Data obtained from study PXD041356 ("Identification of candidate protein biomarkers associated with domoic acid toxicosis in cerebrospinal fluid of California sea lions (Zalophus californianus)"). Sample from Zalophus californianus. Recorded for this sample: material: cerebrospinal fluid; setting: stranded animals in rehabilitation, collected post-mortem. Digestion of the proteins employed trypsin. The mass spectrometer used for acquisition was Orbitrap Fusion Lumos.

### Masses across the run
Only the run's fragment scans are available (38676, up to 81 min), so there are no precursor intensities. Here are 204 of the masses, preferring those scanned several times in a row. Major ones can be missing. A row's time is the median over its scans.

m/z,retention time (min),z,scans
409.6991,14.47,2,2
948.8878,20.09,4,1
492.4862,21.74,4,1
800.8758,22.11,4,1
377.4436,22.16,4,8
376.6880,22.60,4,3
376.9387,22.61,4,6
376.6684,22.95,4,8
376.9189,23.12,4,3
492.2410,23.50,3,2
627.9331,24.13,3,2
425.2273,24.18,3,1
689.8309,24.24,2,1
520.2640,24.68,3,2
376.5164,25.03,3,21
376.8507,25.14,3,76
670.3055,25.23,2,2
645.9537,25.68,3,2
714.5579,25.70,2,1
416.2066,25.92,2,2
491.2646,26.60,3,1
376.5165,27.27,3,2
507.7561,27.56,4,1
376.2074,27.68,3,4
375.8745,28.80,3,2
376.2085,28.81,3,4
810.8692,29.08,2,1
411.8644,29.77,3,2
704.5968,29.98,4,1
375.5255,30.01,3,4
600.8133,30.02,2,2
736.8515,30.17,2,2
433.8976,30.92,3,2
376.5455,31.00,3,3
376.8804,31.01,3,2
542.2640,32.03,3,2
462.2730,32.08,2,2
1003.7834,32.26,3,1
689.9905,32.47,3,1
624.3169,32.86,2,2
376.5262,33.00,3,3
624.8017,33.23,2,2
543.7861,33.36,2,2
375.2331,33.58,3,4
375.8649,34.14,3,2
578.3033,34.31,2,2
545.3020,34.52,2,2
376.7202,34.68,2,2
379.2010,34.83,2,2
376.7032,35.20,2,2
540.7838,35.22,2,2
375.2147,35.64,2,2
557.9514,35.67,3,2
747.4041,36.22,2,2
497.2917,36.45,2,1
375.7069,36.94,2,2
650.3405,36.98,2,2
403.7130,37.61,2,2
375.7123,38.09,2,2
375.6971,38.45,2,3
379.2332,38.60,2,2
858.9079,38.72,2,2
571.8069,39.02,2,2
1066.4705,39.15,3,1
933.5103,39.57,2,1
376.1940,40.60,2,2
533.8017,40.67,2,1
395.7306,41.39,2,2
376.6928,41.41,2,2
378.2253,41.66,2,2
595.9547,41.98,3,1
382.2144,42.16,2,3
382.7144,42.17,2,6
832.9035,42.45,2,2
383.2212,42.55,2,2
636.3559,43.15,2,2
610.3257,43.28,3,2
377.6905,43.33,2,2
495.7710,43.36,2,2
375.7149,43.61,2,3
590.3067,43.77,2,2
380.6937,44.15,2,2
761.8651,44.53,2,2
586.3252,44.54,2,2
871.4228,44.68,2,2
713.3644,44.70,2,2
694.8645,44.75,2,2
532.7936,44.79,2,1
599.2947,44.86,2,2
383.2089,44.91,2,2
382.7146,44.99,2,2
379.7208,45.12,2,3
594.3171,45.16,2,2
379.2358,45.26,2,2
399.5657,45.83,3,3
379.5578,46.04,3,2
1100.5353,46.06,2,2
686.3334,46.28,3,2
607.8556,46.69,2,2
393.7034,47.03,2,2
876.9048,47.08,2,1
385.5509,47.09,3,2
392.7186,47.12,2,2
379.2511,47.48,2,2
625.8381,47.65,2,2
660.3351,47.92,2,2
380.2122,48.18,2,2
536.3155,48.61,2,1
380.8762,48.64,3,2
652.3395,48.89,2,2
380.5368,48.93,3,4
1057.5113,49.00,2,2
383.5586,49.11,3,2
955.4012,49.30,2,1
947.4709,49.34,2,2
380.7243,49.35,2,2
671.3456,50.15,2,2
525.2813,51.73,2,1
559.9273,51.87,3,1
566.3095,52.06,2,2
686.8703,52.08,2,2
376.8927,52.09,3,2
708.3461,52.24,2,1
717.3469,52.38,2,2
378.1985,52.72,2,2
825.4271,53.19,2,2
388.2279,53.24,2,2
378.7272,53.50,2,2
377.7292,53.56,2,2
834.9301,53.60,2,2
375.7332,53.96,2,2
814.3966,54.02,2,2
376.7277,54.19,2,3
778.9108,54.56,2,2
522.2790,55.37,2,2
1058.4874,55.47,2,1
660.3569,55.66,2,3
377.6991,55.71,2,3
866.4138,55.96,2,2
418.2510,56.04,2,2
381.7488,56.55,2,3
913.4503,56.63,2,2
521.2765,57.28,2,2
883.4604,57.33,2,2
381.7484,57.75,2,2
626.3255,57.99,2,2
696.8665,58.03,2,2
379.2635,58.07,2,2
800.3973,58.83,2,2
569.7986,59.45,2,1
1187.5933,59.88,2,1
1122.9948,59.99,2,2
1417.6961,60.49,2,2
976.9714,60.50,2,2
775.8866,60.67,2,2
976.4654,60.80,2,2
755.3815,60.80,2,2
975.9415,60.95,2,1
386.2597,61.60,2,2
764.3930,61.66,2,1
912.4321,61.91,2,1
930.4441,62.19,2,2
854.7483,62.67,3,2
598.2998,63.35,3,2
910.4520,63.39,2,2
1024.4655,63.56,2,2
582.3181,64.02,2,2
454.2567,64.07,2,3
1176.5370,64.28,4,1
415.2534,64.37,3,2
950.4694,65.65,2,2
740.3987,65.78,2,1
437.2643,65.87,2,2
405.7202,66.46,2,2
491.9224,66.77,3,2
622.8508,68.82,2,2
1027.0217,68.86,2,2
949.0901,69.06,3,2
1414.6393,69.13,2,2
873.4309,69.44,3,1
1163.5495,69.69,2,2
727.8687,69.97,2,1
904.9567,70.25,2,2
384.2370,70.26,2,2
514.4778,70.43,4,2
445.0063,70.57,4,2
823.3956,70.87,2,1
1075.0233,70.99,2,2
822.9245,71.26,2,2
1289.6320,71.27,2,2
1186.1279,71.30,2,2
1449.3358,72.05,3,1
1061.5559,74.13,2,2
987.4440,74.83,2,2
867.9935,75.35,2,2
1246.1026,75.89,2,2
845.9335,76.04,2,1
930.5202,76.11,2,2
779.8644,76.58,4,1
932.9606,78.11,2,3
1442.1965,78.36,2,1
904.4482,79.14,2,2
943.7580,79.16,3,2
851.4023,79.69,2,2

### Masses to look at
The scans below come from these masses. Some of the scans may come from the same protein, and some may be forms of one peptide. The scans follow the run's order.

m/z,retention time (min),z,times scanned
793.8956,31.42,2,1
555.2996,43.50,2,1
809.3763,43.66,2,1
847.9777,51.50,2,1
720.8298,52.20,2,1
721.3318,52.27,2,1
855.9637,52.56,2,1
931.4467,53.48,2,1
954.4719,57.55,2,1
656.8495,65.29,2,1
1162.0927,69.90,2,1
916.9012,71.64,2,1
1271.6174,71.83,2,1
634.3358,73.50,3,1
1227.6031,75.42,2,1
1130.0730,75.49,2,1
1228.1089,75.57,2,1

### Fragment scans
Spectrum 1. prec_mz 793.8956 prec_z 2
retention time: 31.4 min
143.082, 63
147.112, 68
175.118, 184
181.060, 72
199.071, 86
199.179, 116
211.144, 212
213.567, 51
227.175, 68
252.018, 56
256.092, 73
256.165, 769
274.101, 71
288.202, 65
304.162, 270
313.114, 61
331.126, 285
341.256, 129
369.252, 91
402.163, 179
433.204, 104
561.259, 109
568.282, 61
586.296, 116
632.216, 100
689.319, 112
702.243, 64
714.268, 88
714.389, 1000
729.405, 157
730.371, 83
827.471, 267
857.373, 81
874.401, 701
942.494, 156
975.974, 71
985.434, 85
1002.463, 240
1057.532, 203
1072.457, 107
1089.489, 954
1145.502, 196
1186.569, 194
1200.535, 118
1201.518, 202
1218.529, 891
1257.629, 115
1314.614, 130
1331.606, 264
Matches:
#1 AALIESQGQQQEER 99%
Source protein: Nuclear mitotic apparatus protein 1 isoform X1 (NUMA1, A0A6J2C269)
Interpreted peaks:
b2	143.08
y1	175.12
internal-LI-CO	199.18
internal-LI	227.18
b3	256.17
y2	304.16
a4	341.26
b4	369.25
internal-ESQG	402.16
y3	433.20
y4	561.26
y5	689.32
y7-NH3	857.37
y7	874.40
y8-NH3	985.43
y8	1002.46
y9-NH3	1072.46
y9	1089.49
y10-H2O	1200.54
y10-NH3	1201.52
y10	1218.53
y11-NH3	1314.61
y11	1331.61

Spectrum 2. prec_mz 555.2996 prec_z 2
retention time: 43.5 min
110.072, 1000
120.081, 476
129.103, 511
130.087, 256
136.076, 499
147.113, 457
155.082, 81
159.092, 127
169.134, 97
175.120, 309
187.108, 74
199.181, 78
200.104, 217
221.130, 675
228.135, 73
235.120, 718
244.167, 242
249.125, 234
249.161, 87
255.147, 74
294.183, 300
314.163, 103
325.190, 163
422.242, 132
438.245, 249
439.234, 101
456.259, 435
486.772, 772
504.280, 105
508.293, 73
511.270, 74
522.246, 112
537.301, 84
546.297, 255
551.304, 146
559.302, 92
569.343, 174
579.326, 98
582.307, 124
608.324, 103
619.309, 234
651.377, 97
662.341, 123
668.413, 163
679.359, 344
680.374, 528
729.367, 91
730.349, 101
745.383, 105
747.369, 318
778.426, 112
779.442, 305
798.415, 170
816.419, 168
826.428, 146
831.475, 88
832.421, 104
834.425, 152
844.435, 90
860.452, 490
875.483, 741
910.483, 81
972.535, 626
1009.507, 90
Matches:
#1 HPPVQWAFK 99%
Source protein: Retinoic acid receptor responder protein 2 (RARRES2, A0A6J2BA36)
Interpreted peaks:
immonium H	110.07
immonium F	120.08
y1-H2O	129.10
y1-NH3	130.09
y1	147.11
immonium W	159.09
internal-VQ	228.14
b2	235.12
y2	294.18
b3-H2O	314.16
internal-PVQ	325.19
internal-PPVQ	422.24
y7²⁺	438.25
y8²⁺	486.77
internal-PVQW	511.27
precursor-H2O²⁺	546.30
y4	551.30
b5	559.30
internal-PVQWA	582.31
internal-PPVQW	608.32
y5	679.36
b6	745.38
y6	778.43
b7-H2O	798.42
b7	816.42
y7	875.48
y8	972.54

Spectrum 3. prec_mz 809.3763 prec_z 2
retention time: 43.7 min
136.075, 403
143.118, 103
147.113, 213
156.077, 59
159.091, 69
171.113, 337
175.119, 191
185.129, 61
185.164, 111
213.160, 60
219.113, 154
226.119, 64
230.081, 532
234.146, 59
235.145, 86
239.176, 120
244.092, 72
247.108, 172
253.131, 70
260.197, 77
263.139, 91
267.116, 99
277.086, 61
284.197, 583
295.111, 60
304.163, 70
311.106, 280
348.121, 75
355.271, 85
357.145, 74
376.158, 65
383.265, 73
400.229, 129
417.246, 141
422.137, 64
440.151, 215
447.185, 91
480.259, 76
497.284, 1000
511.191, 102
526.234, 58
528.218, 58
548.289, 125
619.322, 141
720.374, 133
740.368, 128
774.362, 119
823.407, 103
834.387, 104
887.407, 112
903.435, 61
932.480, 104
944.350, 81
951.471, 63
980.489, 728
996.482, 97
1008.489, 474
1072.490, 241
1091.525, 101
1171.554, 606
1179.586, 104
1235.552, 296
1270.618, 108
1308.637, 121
Matches:
#1 M[Oxidation]EAVVNLYQEM[Oxidation]MK 55%
#2 M[Oxidation]EAVVNLYQEMM[Oxidation]K 35%
Source protein: Elongation of very long chain fatty acids protein 1 (ELOVL1, A0A6J2ELI5)
Interpreted peaks for the first candidate:
immonium Y	136.08
y1	147.11
b2	277.09
b3	348.12
b4	447.19
y8-CH4SO	1008.49
y8	1072.49
y9	1171.55
y10	1270.62
Apparently also in the isolation window: YM[Oxidation]EAQPYTAMGNVK/2 at m/z 809.87, with b2 311.11, y4 417.25, b3 440.15, y5 548.29, y6 619.32, y7 720.37, y9 980.49, y11 1179.59

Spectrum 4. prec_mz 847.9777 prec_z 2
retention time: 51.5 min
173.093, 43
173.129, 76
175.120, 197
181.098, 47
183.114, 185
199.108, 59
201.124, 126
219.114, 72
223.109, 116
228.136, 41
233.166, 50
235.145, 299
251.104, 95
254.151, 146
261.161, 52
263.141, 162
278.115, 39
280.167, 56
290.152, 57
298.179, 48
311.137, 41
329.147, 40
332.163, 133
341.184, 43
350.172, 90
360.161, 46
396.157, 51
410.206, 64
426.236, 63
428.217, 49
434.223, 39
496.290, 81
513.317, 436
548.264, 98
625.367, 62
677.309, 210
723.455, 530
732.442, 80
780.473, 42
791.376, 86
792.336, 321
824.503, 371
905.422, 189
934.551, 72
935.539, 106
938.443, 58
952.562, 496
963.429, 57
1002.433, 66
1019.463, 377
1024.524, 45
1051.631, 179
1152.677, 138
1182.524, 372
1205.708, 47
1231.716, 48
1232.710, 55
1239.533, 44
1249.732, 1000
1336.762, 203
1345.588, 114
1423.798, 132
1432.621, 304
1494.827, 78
Matches:
#1 VTASSPTVQTPIPLQR 99%
Source protein: Mannose-6-phosphate isomerase (MPI, A0A6J2B1P6)
Interpreted peaks:
internal-TA	173.09
a2	173.13
y1	175.12
internal-PT-H2O	181.10
b2-H2O	183.11
internal-PT	199.11
b2	201.12
internal-VQ	228.14
b3-H2O	254.15
internal-PTV-H2O	280.17
internal-PTV	298.18
b4-H2O	341.18
internal-PTVQ	426.24
b5-H2O	428.22
y4-NH3	496.29
y4	513.32
y11²⁺	625.37
y6	723.46
y7	824.50
y8-H2O	934.55
y8-NH3	935.54
y8	952.56
y9	1051.63
y10	1152.68
y11-H2O	1231.72
y11-NH3	1232.71
y11	1249.73
y12	1336.76
y13	1423.80
y14	1494.83
Apparently also in the isolation window: VYSYYNLDENC[Carbamidomethyl]VR/2 at m/z 847.88, with b2 263.14, b3 350.17, y3 434.22, y4 548.26, y5 677.31, y6 792.34, y7 905.42, y8 1019.46, y9 1182.52, y10 1345.59, y11 1432.62

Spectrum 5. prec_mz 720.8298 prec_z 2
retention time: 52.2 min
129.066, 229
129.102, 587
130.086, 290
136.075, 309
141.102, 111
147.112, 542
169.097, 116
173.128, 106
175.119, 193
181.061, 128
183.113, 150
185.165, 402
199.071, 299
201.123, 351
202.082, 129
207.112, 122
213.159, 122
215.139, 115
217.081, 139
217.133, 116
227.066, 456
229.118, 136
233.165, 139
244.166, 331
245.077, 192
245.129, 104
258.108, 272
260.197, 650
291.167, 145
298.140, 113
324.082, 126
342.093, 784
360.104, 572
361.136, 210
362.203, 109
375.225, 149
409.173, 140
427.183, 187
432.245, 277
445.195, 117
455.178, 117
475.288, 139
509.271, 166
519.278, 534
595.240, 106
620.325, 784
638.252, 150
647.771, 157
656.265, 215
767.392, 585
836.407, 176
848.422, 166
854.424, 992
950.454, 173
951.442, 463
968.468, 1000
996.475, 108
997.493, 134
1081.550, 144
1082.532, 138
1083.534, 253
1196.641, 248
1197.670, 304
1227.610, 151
Matches:
#1 EDDLNSFTSGDLK 99%
Source protein: Leukotriene A(4) hydrolase (LTA4H, A0A6J2D1M3)
Interpreted peaks:
y1-H2O	129.10
y1-NH3	130.09
y1	147.11
internal-DL-CO	201.12
internal-NS	202.08
a2	217.08
b2-H2O	227.07
internal-DL	229.12
b2	245.08
y2	260.20
b3-H2O	342.09
b3	360.10
internal-TSGD	361.14
y3	375.23
y4	432.25
b4-H2O	455.18
y5	519.28
y6	620.33
y7	767.39
y8-H2O	836.41
y8	854.42
y9-H2O	950.45
y9-NH3	951.44
y9	968.47
y10	1081.55

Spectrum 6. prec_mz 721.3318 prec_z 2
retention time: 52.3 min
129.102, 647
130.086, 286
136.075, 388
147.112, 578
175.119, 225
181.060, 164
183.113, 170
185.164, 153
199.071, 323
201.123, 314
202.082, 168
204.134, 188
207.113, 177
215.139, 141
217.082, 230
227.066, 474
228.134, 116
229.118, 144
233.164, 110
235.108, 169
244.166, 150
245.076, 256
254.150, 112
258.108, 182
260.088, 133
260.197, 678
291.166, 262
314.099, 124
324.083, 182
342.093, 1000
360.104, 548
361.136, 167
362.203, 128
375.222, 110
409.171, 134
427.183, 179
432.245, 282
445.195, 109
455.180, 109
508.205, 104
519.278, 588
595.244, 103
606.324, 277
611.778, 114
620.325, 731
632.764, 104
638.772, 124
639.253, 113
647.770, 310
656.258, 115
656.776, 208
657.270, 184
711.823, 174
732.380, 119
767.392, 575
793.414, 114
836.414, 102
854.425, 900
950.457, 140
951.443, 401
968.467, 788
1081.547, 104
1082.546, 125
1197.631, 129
Matches:
#1 EDDLNSFTSGDLK at M+1 99%
Source protein: Leukotriene A(4) hydrolase (LTA4H, A0A6J2D1M3)
Interpreted peaks:
y1-H2O	129.10
y1-NH3	130.09
y1	147.11
internal-DL-CO	201.12
internal-NS	202.08
internal-SF-CO	207.11
a2	217.08
b2-H2O	227.07
internal-LN	228.13
internal-DL	229.12
internal-SF	235.11
b2	245.08
internal-SGD	260.09
y2	260.20
b3-H2O	342.09
b3	360.10
internal-TSGD	361.14
y3	375.22
y4	432.25
b4-H2O	455.18
y5	519.28
y6	620.33
b6-H2O	656.26
precursor-H2O²⁺	711.82
y7	767.39
y8-H2O	836.41
y8	854.43
y9-H2O	950.46
y9-NH3	951.44
y9	968.47
y10	1081.55
y10 iso1	1082.55

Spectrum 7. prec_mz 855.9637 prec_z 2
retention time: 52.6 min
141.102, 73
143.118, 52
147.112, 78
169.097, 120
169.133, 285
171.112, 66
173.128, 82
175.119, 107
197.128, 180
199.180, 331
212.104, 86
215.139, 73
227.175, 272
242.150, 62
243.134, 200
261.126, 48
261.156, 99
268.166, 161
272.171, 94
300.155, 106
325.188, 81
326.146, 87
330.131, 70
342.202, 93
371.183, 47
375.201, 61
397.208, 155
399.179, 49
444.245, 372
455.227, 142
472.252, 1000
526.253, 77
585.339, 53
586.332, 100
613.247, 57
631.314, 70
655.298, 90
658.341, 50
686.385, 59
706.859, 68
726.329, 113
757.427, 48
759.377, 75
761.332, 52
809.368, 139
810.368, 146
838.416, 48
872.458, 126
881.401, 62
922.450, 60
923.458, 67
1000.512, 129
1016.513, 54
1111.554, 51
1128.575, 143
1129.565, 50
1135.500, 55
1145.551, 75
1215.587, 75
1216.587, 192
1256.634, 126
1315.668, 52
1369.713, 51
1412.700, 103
Matches:
#1 LEVLQQQLQAANEAR 99%
Source protein: Nuclear mitotic apparatus protein 1 isoform X1 (NUMA1, A0A6J2C269)
Interpreted peaks:
y1	175.12
a2	215.14
b2	243.13
b3	342.20
y7-H2O²⁺	371.18
y3	375.20
y6	631.31
y7	759.38
y8	872.46
y9	1000.51
y10-NH3	1111.55
y10	1128.58
y11	1256.63
y12	1369.71
Apparently also in the isolation window: LIAPVAEEEATIPNNK/2 at m/z 854.96, with y1 147.11, b2 227.18, y2 261.16, y4 472.25, y5 585.34, y6 686.39, y11 1215.59

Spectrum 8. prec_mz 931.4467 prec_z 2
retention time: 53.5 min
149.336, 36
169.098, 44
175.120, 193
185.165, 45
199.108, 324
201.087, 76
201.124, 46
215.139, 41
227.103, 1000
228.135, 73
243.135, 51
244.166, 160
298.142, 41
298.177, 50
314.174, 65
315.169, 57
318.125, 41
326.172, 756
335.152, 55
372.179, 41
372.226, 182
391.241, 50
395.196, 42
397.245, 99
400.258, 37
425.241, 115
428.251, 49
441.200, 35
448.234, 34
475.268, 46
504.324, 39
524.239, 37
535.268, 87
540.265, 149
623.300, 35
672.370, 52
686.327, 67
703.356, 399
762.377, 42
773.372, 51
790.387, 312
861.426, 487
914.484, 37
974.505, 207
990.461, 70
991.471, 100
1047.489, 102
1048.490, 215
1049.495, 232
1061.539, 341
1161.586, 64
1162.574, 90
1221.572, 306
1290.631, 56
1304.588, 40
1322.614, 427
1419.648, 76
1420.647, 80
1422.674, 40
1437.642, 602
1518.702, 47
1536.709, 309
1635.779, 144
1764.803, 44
Matches:
#1 PEVVDTC[Carbamidomethyl]SLASPASIC[Carbamidomethyl]R 99%
Source protein: Leukotriene A(4) hydrolase (LTA4H, A0A6J2D1M3)
Interpreted peaks:
internal-PA	169.10
y1	175.12
a2	199.11
internal-SL	201.12
b2	227.10
a3	298.18
internal-VVD	314.17
y2-NH3	318.13
b3	326.17
y2	335.15
a4	397.25
b4	425.24
y3	448.23
y4	535.27
b5	540.27
b6-H2O	623.30
y6-NH3	686.33
y6	703.36
y7-NH3	773.37
y7	790.39
y8	861.43
y9	974.51
y10	1061.54
y11	1221.57
y12-H2O	1304.59
y12	1322.61
y13-H2O	1419.65
y13-NH3	1420.65
y13	1437.64
y14-H2O	1518.70
y14	1536.71
y15	1635.78
y16	1764.80

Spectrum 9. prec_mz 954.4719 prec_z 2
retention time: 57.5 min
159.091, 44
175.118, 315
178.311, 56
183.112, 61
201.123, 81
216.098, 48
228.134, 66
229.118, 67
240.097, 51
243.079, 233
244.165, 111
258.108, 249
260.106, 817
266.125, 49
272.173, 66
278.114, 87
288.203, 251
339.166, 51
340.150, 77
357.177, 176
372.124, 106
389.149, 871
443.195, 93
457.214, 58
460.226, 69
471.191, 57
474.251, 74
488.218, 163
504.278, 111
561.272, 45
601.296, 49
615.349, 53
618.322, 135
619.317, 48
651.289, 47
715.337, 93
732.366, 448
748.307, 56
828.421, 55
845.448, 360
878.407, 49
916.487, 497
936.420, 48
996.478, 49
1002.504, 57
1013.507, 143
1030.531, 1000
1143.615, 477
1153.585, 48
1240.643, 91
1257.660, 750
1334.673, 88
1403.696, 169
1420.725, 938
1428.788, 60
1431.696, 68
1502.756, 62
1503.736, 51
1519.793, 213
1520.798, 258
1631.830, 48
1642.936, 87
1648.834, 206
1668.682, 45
Matches:
#1 MQEVYNLNAINNSEIR 99%
Source protein: Leukotriene A(4) hydrolase (LTA4H, A0A6J2D1M3)
Interpreted peaks:
y1	175.12
internal-EV-CO	201.12
internal-NL	228.13
internal-EV	229.12
internal-QE-H2O	240.10
b2-NH3	243.08
internal-QE	258.11
b2	260.11
internal-YN	278.11
y2	288.20
internal-QEV-H2O	339.17
internal-QEV	357.18
b3-NH3	372.12
b3	389.15
a4	460.23
b4-NH3	471.19
b4	488.22
y4	504.28
y5-NH3	601.30
y5	618.32
b5	651.29
y6-NH3	715.34
y6	732.37
b6-NH3	748.31
y7-NH3	828.42
y7	845.45
b7	878.41
y8	916.49
y9-NH3	1013.51
y9	1030.53
y10	1143.62
y11-NH3	1240.64
y11	1257.66
y12-NH3	1403.70
y12	1420.73
y13-NH3	1502.76
y13	1519.79
y13 iso1	1520.80
y14	1648.83

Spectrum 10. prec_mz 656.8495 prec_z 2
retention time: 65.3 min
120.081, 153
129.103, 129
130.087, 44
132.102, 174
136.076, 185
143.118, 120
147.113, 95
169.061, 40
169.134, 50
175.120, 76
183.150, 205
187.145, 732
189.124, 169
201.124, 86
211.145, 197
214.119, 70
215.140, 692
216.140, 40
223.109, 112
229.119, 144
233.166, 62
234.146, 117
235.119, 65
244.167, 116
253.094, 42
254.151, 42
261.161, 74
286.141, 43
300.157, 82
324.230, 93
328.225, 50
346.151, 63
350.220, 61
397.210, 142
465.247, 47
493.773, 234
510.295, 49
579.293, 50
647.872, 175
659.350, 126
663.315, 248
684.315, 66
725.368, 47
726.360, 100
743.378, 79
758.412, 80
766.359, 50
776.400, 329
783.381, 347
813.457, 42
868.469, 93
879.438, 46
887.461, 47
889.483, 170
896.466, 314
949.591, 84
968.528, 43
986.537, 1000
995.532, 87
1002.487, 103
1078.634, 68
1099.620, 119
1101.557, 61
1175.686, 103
Matches: no reliable match

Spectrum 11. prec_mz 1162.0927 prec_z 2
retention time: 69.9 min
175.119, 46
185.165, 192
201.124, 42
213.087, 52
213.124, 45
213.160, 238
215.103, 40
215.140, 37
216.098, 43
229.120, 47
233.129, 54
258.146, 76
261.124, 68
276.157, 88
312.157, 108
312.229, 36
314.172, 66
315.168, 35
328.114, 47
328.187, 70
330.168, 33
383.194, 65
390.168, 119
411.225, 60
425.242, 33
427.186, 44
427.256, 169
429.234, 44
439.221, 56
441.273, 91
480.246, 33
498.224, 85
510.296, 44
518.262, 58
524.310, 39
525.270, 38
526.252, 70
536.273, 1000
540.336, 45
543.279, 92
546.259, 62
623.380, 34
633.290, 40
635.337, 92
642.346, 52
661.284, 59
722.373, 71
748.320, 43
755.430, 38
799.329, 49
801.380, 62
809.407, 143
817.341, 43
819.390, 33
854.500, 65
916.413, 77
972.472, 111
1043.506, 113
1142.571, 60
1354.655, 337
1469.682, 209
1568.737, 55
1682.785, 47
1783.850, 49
Matches:
#1 LVVDLTNVDPDVAYSSVPYEK 99%
Source protein: Leukotriene A(4) hydrolase (LTA4H, A0A6J2D1M3)
Interpreted peaks:
a2	185.17
internal-DL-CO	201.12
internal-DP	213.09
b2	213.16
internal-VD	215.10
internal-LT	215.14
internal-TN	216.10
internal-DL	229.12
internal-PY-CO	233.13
y2-H2O	258.15
internal-PY	261.12
y2	276.16
internal-VDP	312.16
b3	312.23
internal-VVD	314.17
internal-TNV	315.17
internal-DPD	328.11
internal-VDL	328.19
internal-DLT	330.17
internal-PDVA	383.19
internal-PYE	390.17
internal-VDPD	427.19
b4	427.26
internal-VDLT	429.23
y3	439.22
y4-H2O	518.26
y4	536.27
b5	540.34
internal-PDVAY	546.26
b6-H2O	623.38
internal-PDVAYS	633.29
y5	635.34
y6	722.37
b7	755.43
y7	809.41
b8	854.50
y8	972.47
y9	1043.51
y10	1142.57
y12	1354.66
y13	1469.68
y14	1568.74
y15	1682.79
y16	1783.85

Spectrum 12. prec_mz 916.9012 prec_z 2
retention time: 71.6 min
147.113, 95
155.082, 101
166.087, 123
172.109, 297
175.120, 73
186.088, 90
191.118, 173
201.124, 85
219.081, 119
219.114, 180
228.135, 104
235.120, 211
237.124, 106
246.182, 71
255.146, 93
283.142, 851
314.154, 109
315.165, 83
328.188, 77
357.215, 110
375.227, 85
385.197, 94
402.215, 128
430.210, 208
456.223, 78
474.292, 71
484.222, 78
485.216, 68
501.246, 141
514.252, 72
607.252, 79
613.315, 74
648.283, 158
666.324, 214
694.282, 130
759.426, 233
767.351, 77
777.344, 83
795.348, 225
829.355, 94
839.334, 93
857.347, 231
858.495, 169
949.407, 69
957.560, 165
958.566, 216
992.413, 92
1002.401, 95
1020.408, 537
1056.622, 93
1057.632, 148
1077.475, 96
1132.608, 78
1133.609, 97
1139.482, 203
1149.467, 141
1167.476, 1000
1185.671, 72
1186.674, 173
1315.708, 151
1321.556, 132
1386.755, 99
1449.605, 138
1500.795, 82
Matches:
#1 AGEDPHSYYFPGQFAF 99%
Source protein: Retinoic acid receptor responder protein 2 (RARRES2, A0A6J2BA36)
Interpreted peaks:
y1	166.09
y2-H2O	219.11
y2	237.12
internal-PGQ	283.14
internal-FPGQ	430.21
internal-PHSY	485.22
internal-PGQFA	501.25
b6	607.25
internal-PHSYY	648.28
y6	666.32
b7	694.28
internal-PHSYYF	795.35
a8	829.36
b8-H2O	839.33
b8	857.35
a9	992.41
b9-H2O	1002.40
b9	1020.41
a10	1139.48
b10-H2O	1149.47
b10	1167.48
b12	1321.56
b13	1449.61

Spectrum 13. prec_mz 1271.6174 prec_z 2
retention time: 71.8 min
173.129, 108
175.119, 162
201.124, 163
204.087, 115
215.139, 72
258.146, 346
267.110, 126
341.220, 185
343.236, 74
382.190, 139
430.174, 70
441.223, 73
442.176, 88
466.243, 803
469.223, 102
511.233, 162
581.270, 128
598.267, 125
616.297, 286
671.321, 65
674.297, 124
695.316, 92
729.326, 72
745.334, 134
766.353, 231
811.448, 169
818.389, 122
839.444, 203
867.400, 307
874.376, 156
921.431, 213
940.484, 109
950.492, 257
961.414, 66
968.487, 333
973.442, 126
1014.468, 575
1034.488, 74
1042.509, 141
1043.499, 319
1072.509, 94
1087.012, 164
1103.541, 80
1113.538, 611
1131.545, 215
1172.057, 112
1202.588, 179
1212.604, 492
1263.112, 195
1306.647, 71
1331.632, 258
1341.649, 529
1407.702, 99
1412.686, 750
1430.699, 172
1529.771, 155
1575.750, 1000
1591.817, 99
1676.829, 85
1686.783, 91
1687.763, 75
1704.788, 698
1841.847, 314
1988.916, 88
Matches: unidentified
A peptide near this m/z would explain some peaks: SLGISPFHEYAEVVFTANDSGFR/2 at m/z 1272.12, with y1 175.12, b2 201.12, b3 258.15, y4 466.24, y5 581.27, y7 766.35, b8 839.44, y8 867.40, b9 968.49, y9 1014.47, y10 1113.54, b10 1131.55, b11 1202.59, y11 1212.60, b12 1331.63, y12 1341.65, y13 1412.69, b13 1430.70, b14 1529.77, y14 1575.75, b15 1676.83, y15 1704.79, y16 1841.85, y17 1988.92

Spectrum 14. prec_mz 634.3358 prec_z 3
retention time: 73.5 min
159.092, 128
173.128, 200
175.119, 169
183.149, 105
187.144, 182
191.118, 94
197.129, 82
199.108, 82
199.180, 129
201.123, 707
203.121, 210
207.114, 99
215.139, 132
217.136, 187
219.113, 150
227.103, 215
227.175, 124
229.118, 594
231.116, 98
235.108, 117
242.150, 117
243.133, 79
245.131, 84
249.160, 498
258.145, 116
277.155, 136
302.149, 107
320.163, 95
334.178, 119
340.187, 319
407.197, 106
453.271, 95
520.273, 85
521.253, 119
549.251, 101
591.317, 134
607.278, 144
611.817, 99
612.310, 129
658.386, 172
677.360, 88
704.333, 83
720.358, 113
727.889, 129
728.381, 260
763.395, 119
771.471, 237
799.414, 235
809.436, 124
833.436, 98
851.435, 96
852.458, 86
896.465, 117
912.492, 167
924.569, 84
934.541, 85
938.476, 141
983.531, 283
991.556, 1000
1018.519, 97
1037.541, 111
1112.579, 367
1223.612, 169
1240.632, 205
Matches:
#1 VEFATLQEALAHALMEK 99%
Source protein: Nuclear mitotic apparatus protein 1 isoform X1 (NUMA1, A0A6J2C269)
Interpreted peaks:
a2	201.12
b2	229.12
y2-H2O	258.15
y3	407.20
y4	520.27
y5	591.32
y11-H2O²⁺	611.82
y11-NH3²⁺	612.31
y12²⁺	677.36
y13²⁺	727.89
y6	728.38
y14²⁺	763.40
y7	799.41
y8	912.49
y9	983.53
y10	1112.58
y11-NH3	1223.61
y11	1240.63

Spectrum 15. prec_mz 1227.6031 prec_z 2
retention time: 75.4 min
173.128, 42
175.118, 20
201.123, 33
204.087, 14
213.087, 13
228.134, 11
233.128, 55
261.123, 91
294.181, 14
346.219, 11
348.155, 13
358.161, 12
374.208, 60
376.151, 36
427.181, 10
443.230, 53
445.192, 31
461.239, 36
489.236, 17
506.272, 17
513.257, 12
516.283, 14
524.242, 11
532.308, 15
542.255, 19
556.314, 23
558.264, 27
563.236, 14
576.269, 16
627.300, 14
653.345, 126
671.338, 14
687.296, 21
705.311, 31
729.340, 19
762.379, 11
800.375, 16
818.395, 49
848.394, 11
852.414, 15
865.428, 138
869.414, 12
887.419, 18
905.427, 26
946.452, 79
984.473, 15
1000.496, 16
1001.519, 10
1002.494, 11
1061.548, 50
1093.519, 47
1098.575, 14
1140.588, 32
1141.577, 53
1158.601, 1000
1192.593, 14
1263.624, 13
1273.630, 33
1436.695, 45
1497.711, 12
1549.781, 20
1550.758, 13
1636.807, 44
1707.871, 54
Matches:
#1 SLEDPYLSIYDPPVPDFTVMR 99%
Source protein: Mannose-6-phosphate isomerase (MPI, A0A6J2B1P6)
Interpreted peaks:
a2	173.13
y1	175.12
b2	201.12
internal-DP	213.09
internal-PY-CO	233.13
internal-PY	261.12
internal-PPV	294.18
internal-LED	358.16
internal-PYL	374.21
internal-DPY	376.15
b4-H2O	427.18
b4	445.19
internal-PYLS	461.24
internal-DPYL	489.24
y4	506.27
b5-H2O	524.24
b5	542.26
y5	653.35
b6-H2O	687.30
b6	705.31
b7-H2O	800.38
b7	818.40
y7-NH3	848.39
y7	865.43
b8-H2O	887.42
b8	905.43
b9-H2O	1000.50
y9	1061.55
y10-H2O	1140.59
y10-NH3	1141.58
y10	1158.60
y11	1273.63
y12	1436.70
y13	1549.78
y14	1636.81

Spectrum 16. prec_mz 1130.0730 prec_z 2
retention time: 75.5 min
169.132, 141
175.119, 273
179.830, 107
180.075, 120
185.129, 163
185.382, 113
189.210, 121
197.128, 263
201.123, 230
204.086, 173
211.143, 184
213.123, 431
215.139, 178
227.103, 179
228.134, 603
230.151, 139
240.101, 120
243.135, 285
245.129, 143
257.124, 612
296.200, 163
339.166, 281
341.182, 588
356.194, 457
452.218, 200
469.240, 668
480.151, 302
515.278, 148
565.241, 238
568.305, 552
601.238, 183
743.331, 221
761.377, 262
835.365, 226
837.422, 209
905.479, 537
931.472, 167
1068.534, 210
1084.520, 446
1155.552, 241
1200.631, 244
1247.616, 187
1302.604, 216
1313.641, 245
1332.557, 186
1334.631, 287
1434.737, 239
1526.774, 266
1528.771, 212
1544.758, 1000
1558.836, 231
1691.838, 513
Matches:
#1 [Acetyl]-AVQQVFPLSC[Carbamidomethyl]VVQHYAWGK 90%
Source protein: Mannose-6-phosphate isomerase (MPI, A0A6J2B1P6)
Interpreted peaks:
a2	185.13
b2	213.12
b3	341.18
internal-VQQ	356.19
b4-NH3	452.22
b4	469.24
b5	568.31
y6	761.38
y14-H2O²⁺	837.42
b10-NH3	1155.55
y11	1334.63
y13	1544.76
y14	1691.84

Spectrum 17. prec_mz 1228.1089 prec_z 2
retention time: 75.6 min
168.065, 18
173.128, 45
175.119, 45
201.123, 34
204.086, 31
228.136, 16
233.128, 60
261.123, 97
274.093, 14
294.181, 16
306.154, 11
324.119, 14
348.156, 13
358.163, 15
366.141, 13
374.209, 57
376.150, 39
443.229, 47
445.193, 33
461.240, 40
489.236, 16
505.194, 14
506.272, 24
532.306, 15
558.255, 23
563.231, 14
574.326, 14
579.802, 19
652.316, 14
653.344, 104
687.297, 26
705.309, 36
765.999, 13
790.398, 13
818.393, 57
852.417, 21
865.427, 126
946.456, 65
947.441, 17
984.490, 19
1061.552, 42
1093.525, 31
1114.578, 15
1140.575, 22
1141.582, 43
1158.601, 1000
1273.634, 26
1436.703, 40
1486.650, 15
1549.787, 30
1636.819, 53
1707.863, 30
Matches:
#1 SLEDPYLSIYDPPVPDFTVMR at M+1 99%
Source protein: Mannose-6-phosphate isomerase (MPI, A0A6J2B1P6)
Interpreted peaks:
a2	173.13
y1	175.12
b2	201.12
internal-PY-CO	233.13
internal-PY	261.12
internal-PPV	294.18
y2	306.15
internal-LED	358.16
internal-PYL	374.21
internal-DPY	376.15
b4	445.19
internal-PYLS	461.24
internal-DPYL	489.24
internal-EDPY	505.19
y4	506.27
internal-PYLSI	574.33
y10²⁺	579.80
y5	653.34
b6-H2O	687.30
b6	705.31
a7	790.40
b7	818.39
y7	865.43
y9	1061.55
y10-H2O	1140.58
y10-NH3	1141.58
y10	1158.60
y11	1273.63
y12	1436.70
y13	1549.79
y14	1636.82

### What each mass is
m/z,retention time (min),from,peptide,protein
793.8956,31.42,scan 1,AALIESQGQQQEER,NUMA1
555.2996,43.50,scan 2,HPPVQWAFK,RARRES2
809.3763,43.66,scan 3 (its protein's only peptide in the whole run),M[Oxidation]EAVVNLYQEM[Oxidation]MK (site uncertain),ELOVL1 (rests on one peptide)
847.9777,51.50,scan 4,VTASSPTVQTPIPLQR,MPI
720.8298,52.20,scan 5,EDDLNSFTSGDLK,LTA4H
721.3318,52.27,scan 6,EDDLNSFTSGDLK at M+1,LTA4H
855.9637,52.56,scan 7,LEVLQQQLQAANEAR,NUMA1
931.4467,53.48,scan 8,PEVVDTC[Carbamidomethyl]SLASPASIC[Carbamidomethyl]R,LTA4H
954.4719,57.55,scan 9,MQEVYNLNAINNSEIR,LTA4H
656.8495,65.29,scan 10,unknown,-
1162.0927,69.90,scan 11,LVVDLTNVDPDVAYSSVPYEK,LTA4H
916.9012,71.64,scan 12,AGEDPHSYYFPGQFAF,RARRES2
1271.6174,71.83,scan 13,unknown,-
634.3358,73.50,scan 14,VEFATLQEALAHALMEK,NUMA1
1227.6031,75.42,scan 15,SLEDPYLSIYDPPVPDFTVMR,MPI
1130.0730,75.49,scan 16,[Acetyl]-AVQQVFPLSC[Carbamidomethyl]VVQHYAWGK,MPI
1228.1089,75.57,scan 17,SLEDPYLSIYDPPVPDFTVMR at M+1,MPI

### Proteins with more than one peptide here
- Scans 1, 7 and 14: 3 peptides of Nuclear mitotic apparatus protein 1 isoform X1 (NUMA1, A0A6J2C269). These scans cover residues 616-630, 985-998 and 1042-1058 of its 2108 residues.
- Scans 2 and 12: 2 peptides of Retinoic acid receptor responder protein 2 (RARRES2, A0A6J2BA36). These scans cover residues 103-111 and 204-219 of its 226 residues.
- Scans 4, 15, 16 and 17: 3 peptides of Mannose-6-phosphate isomerase (MPI, A0A6J2B1P6). These scans cover residues 2-20, 327-347 and 375-390 of its 421 residues.
- Scans 5, 6, 8, 9 and 11: 4 peptides of Leukotriene A(4) hydrolase (LTA4H, A0A6J2D1M3). These scans cover residues 2-18, 366-386, 481-493 and 521-536 of its 611 residues.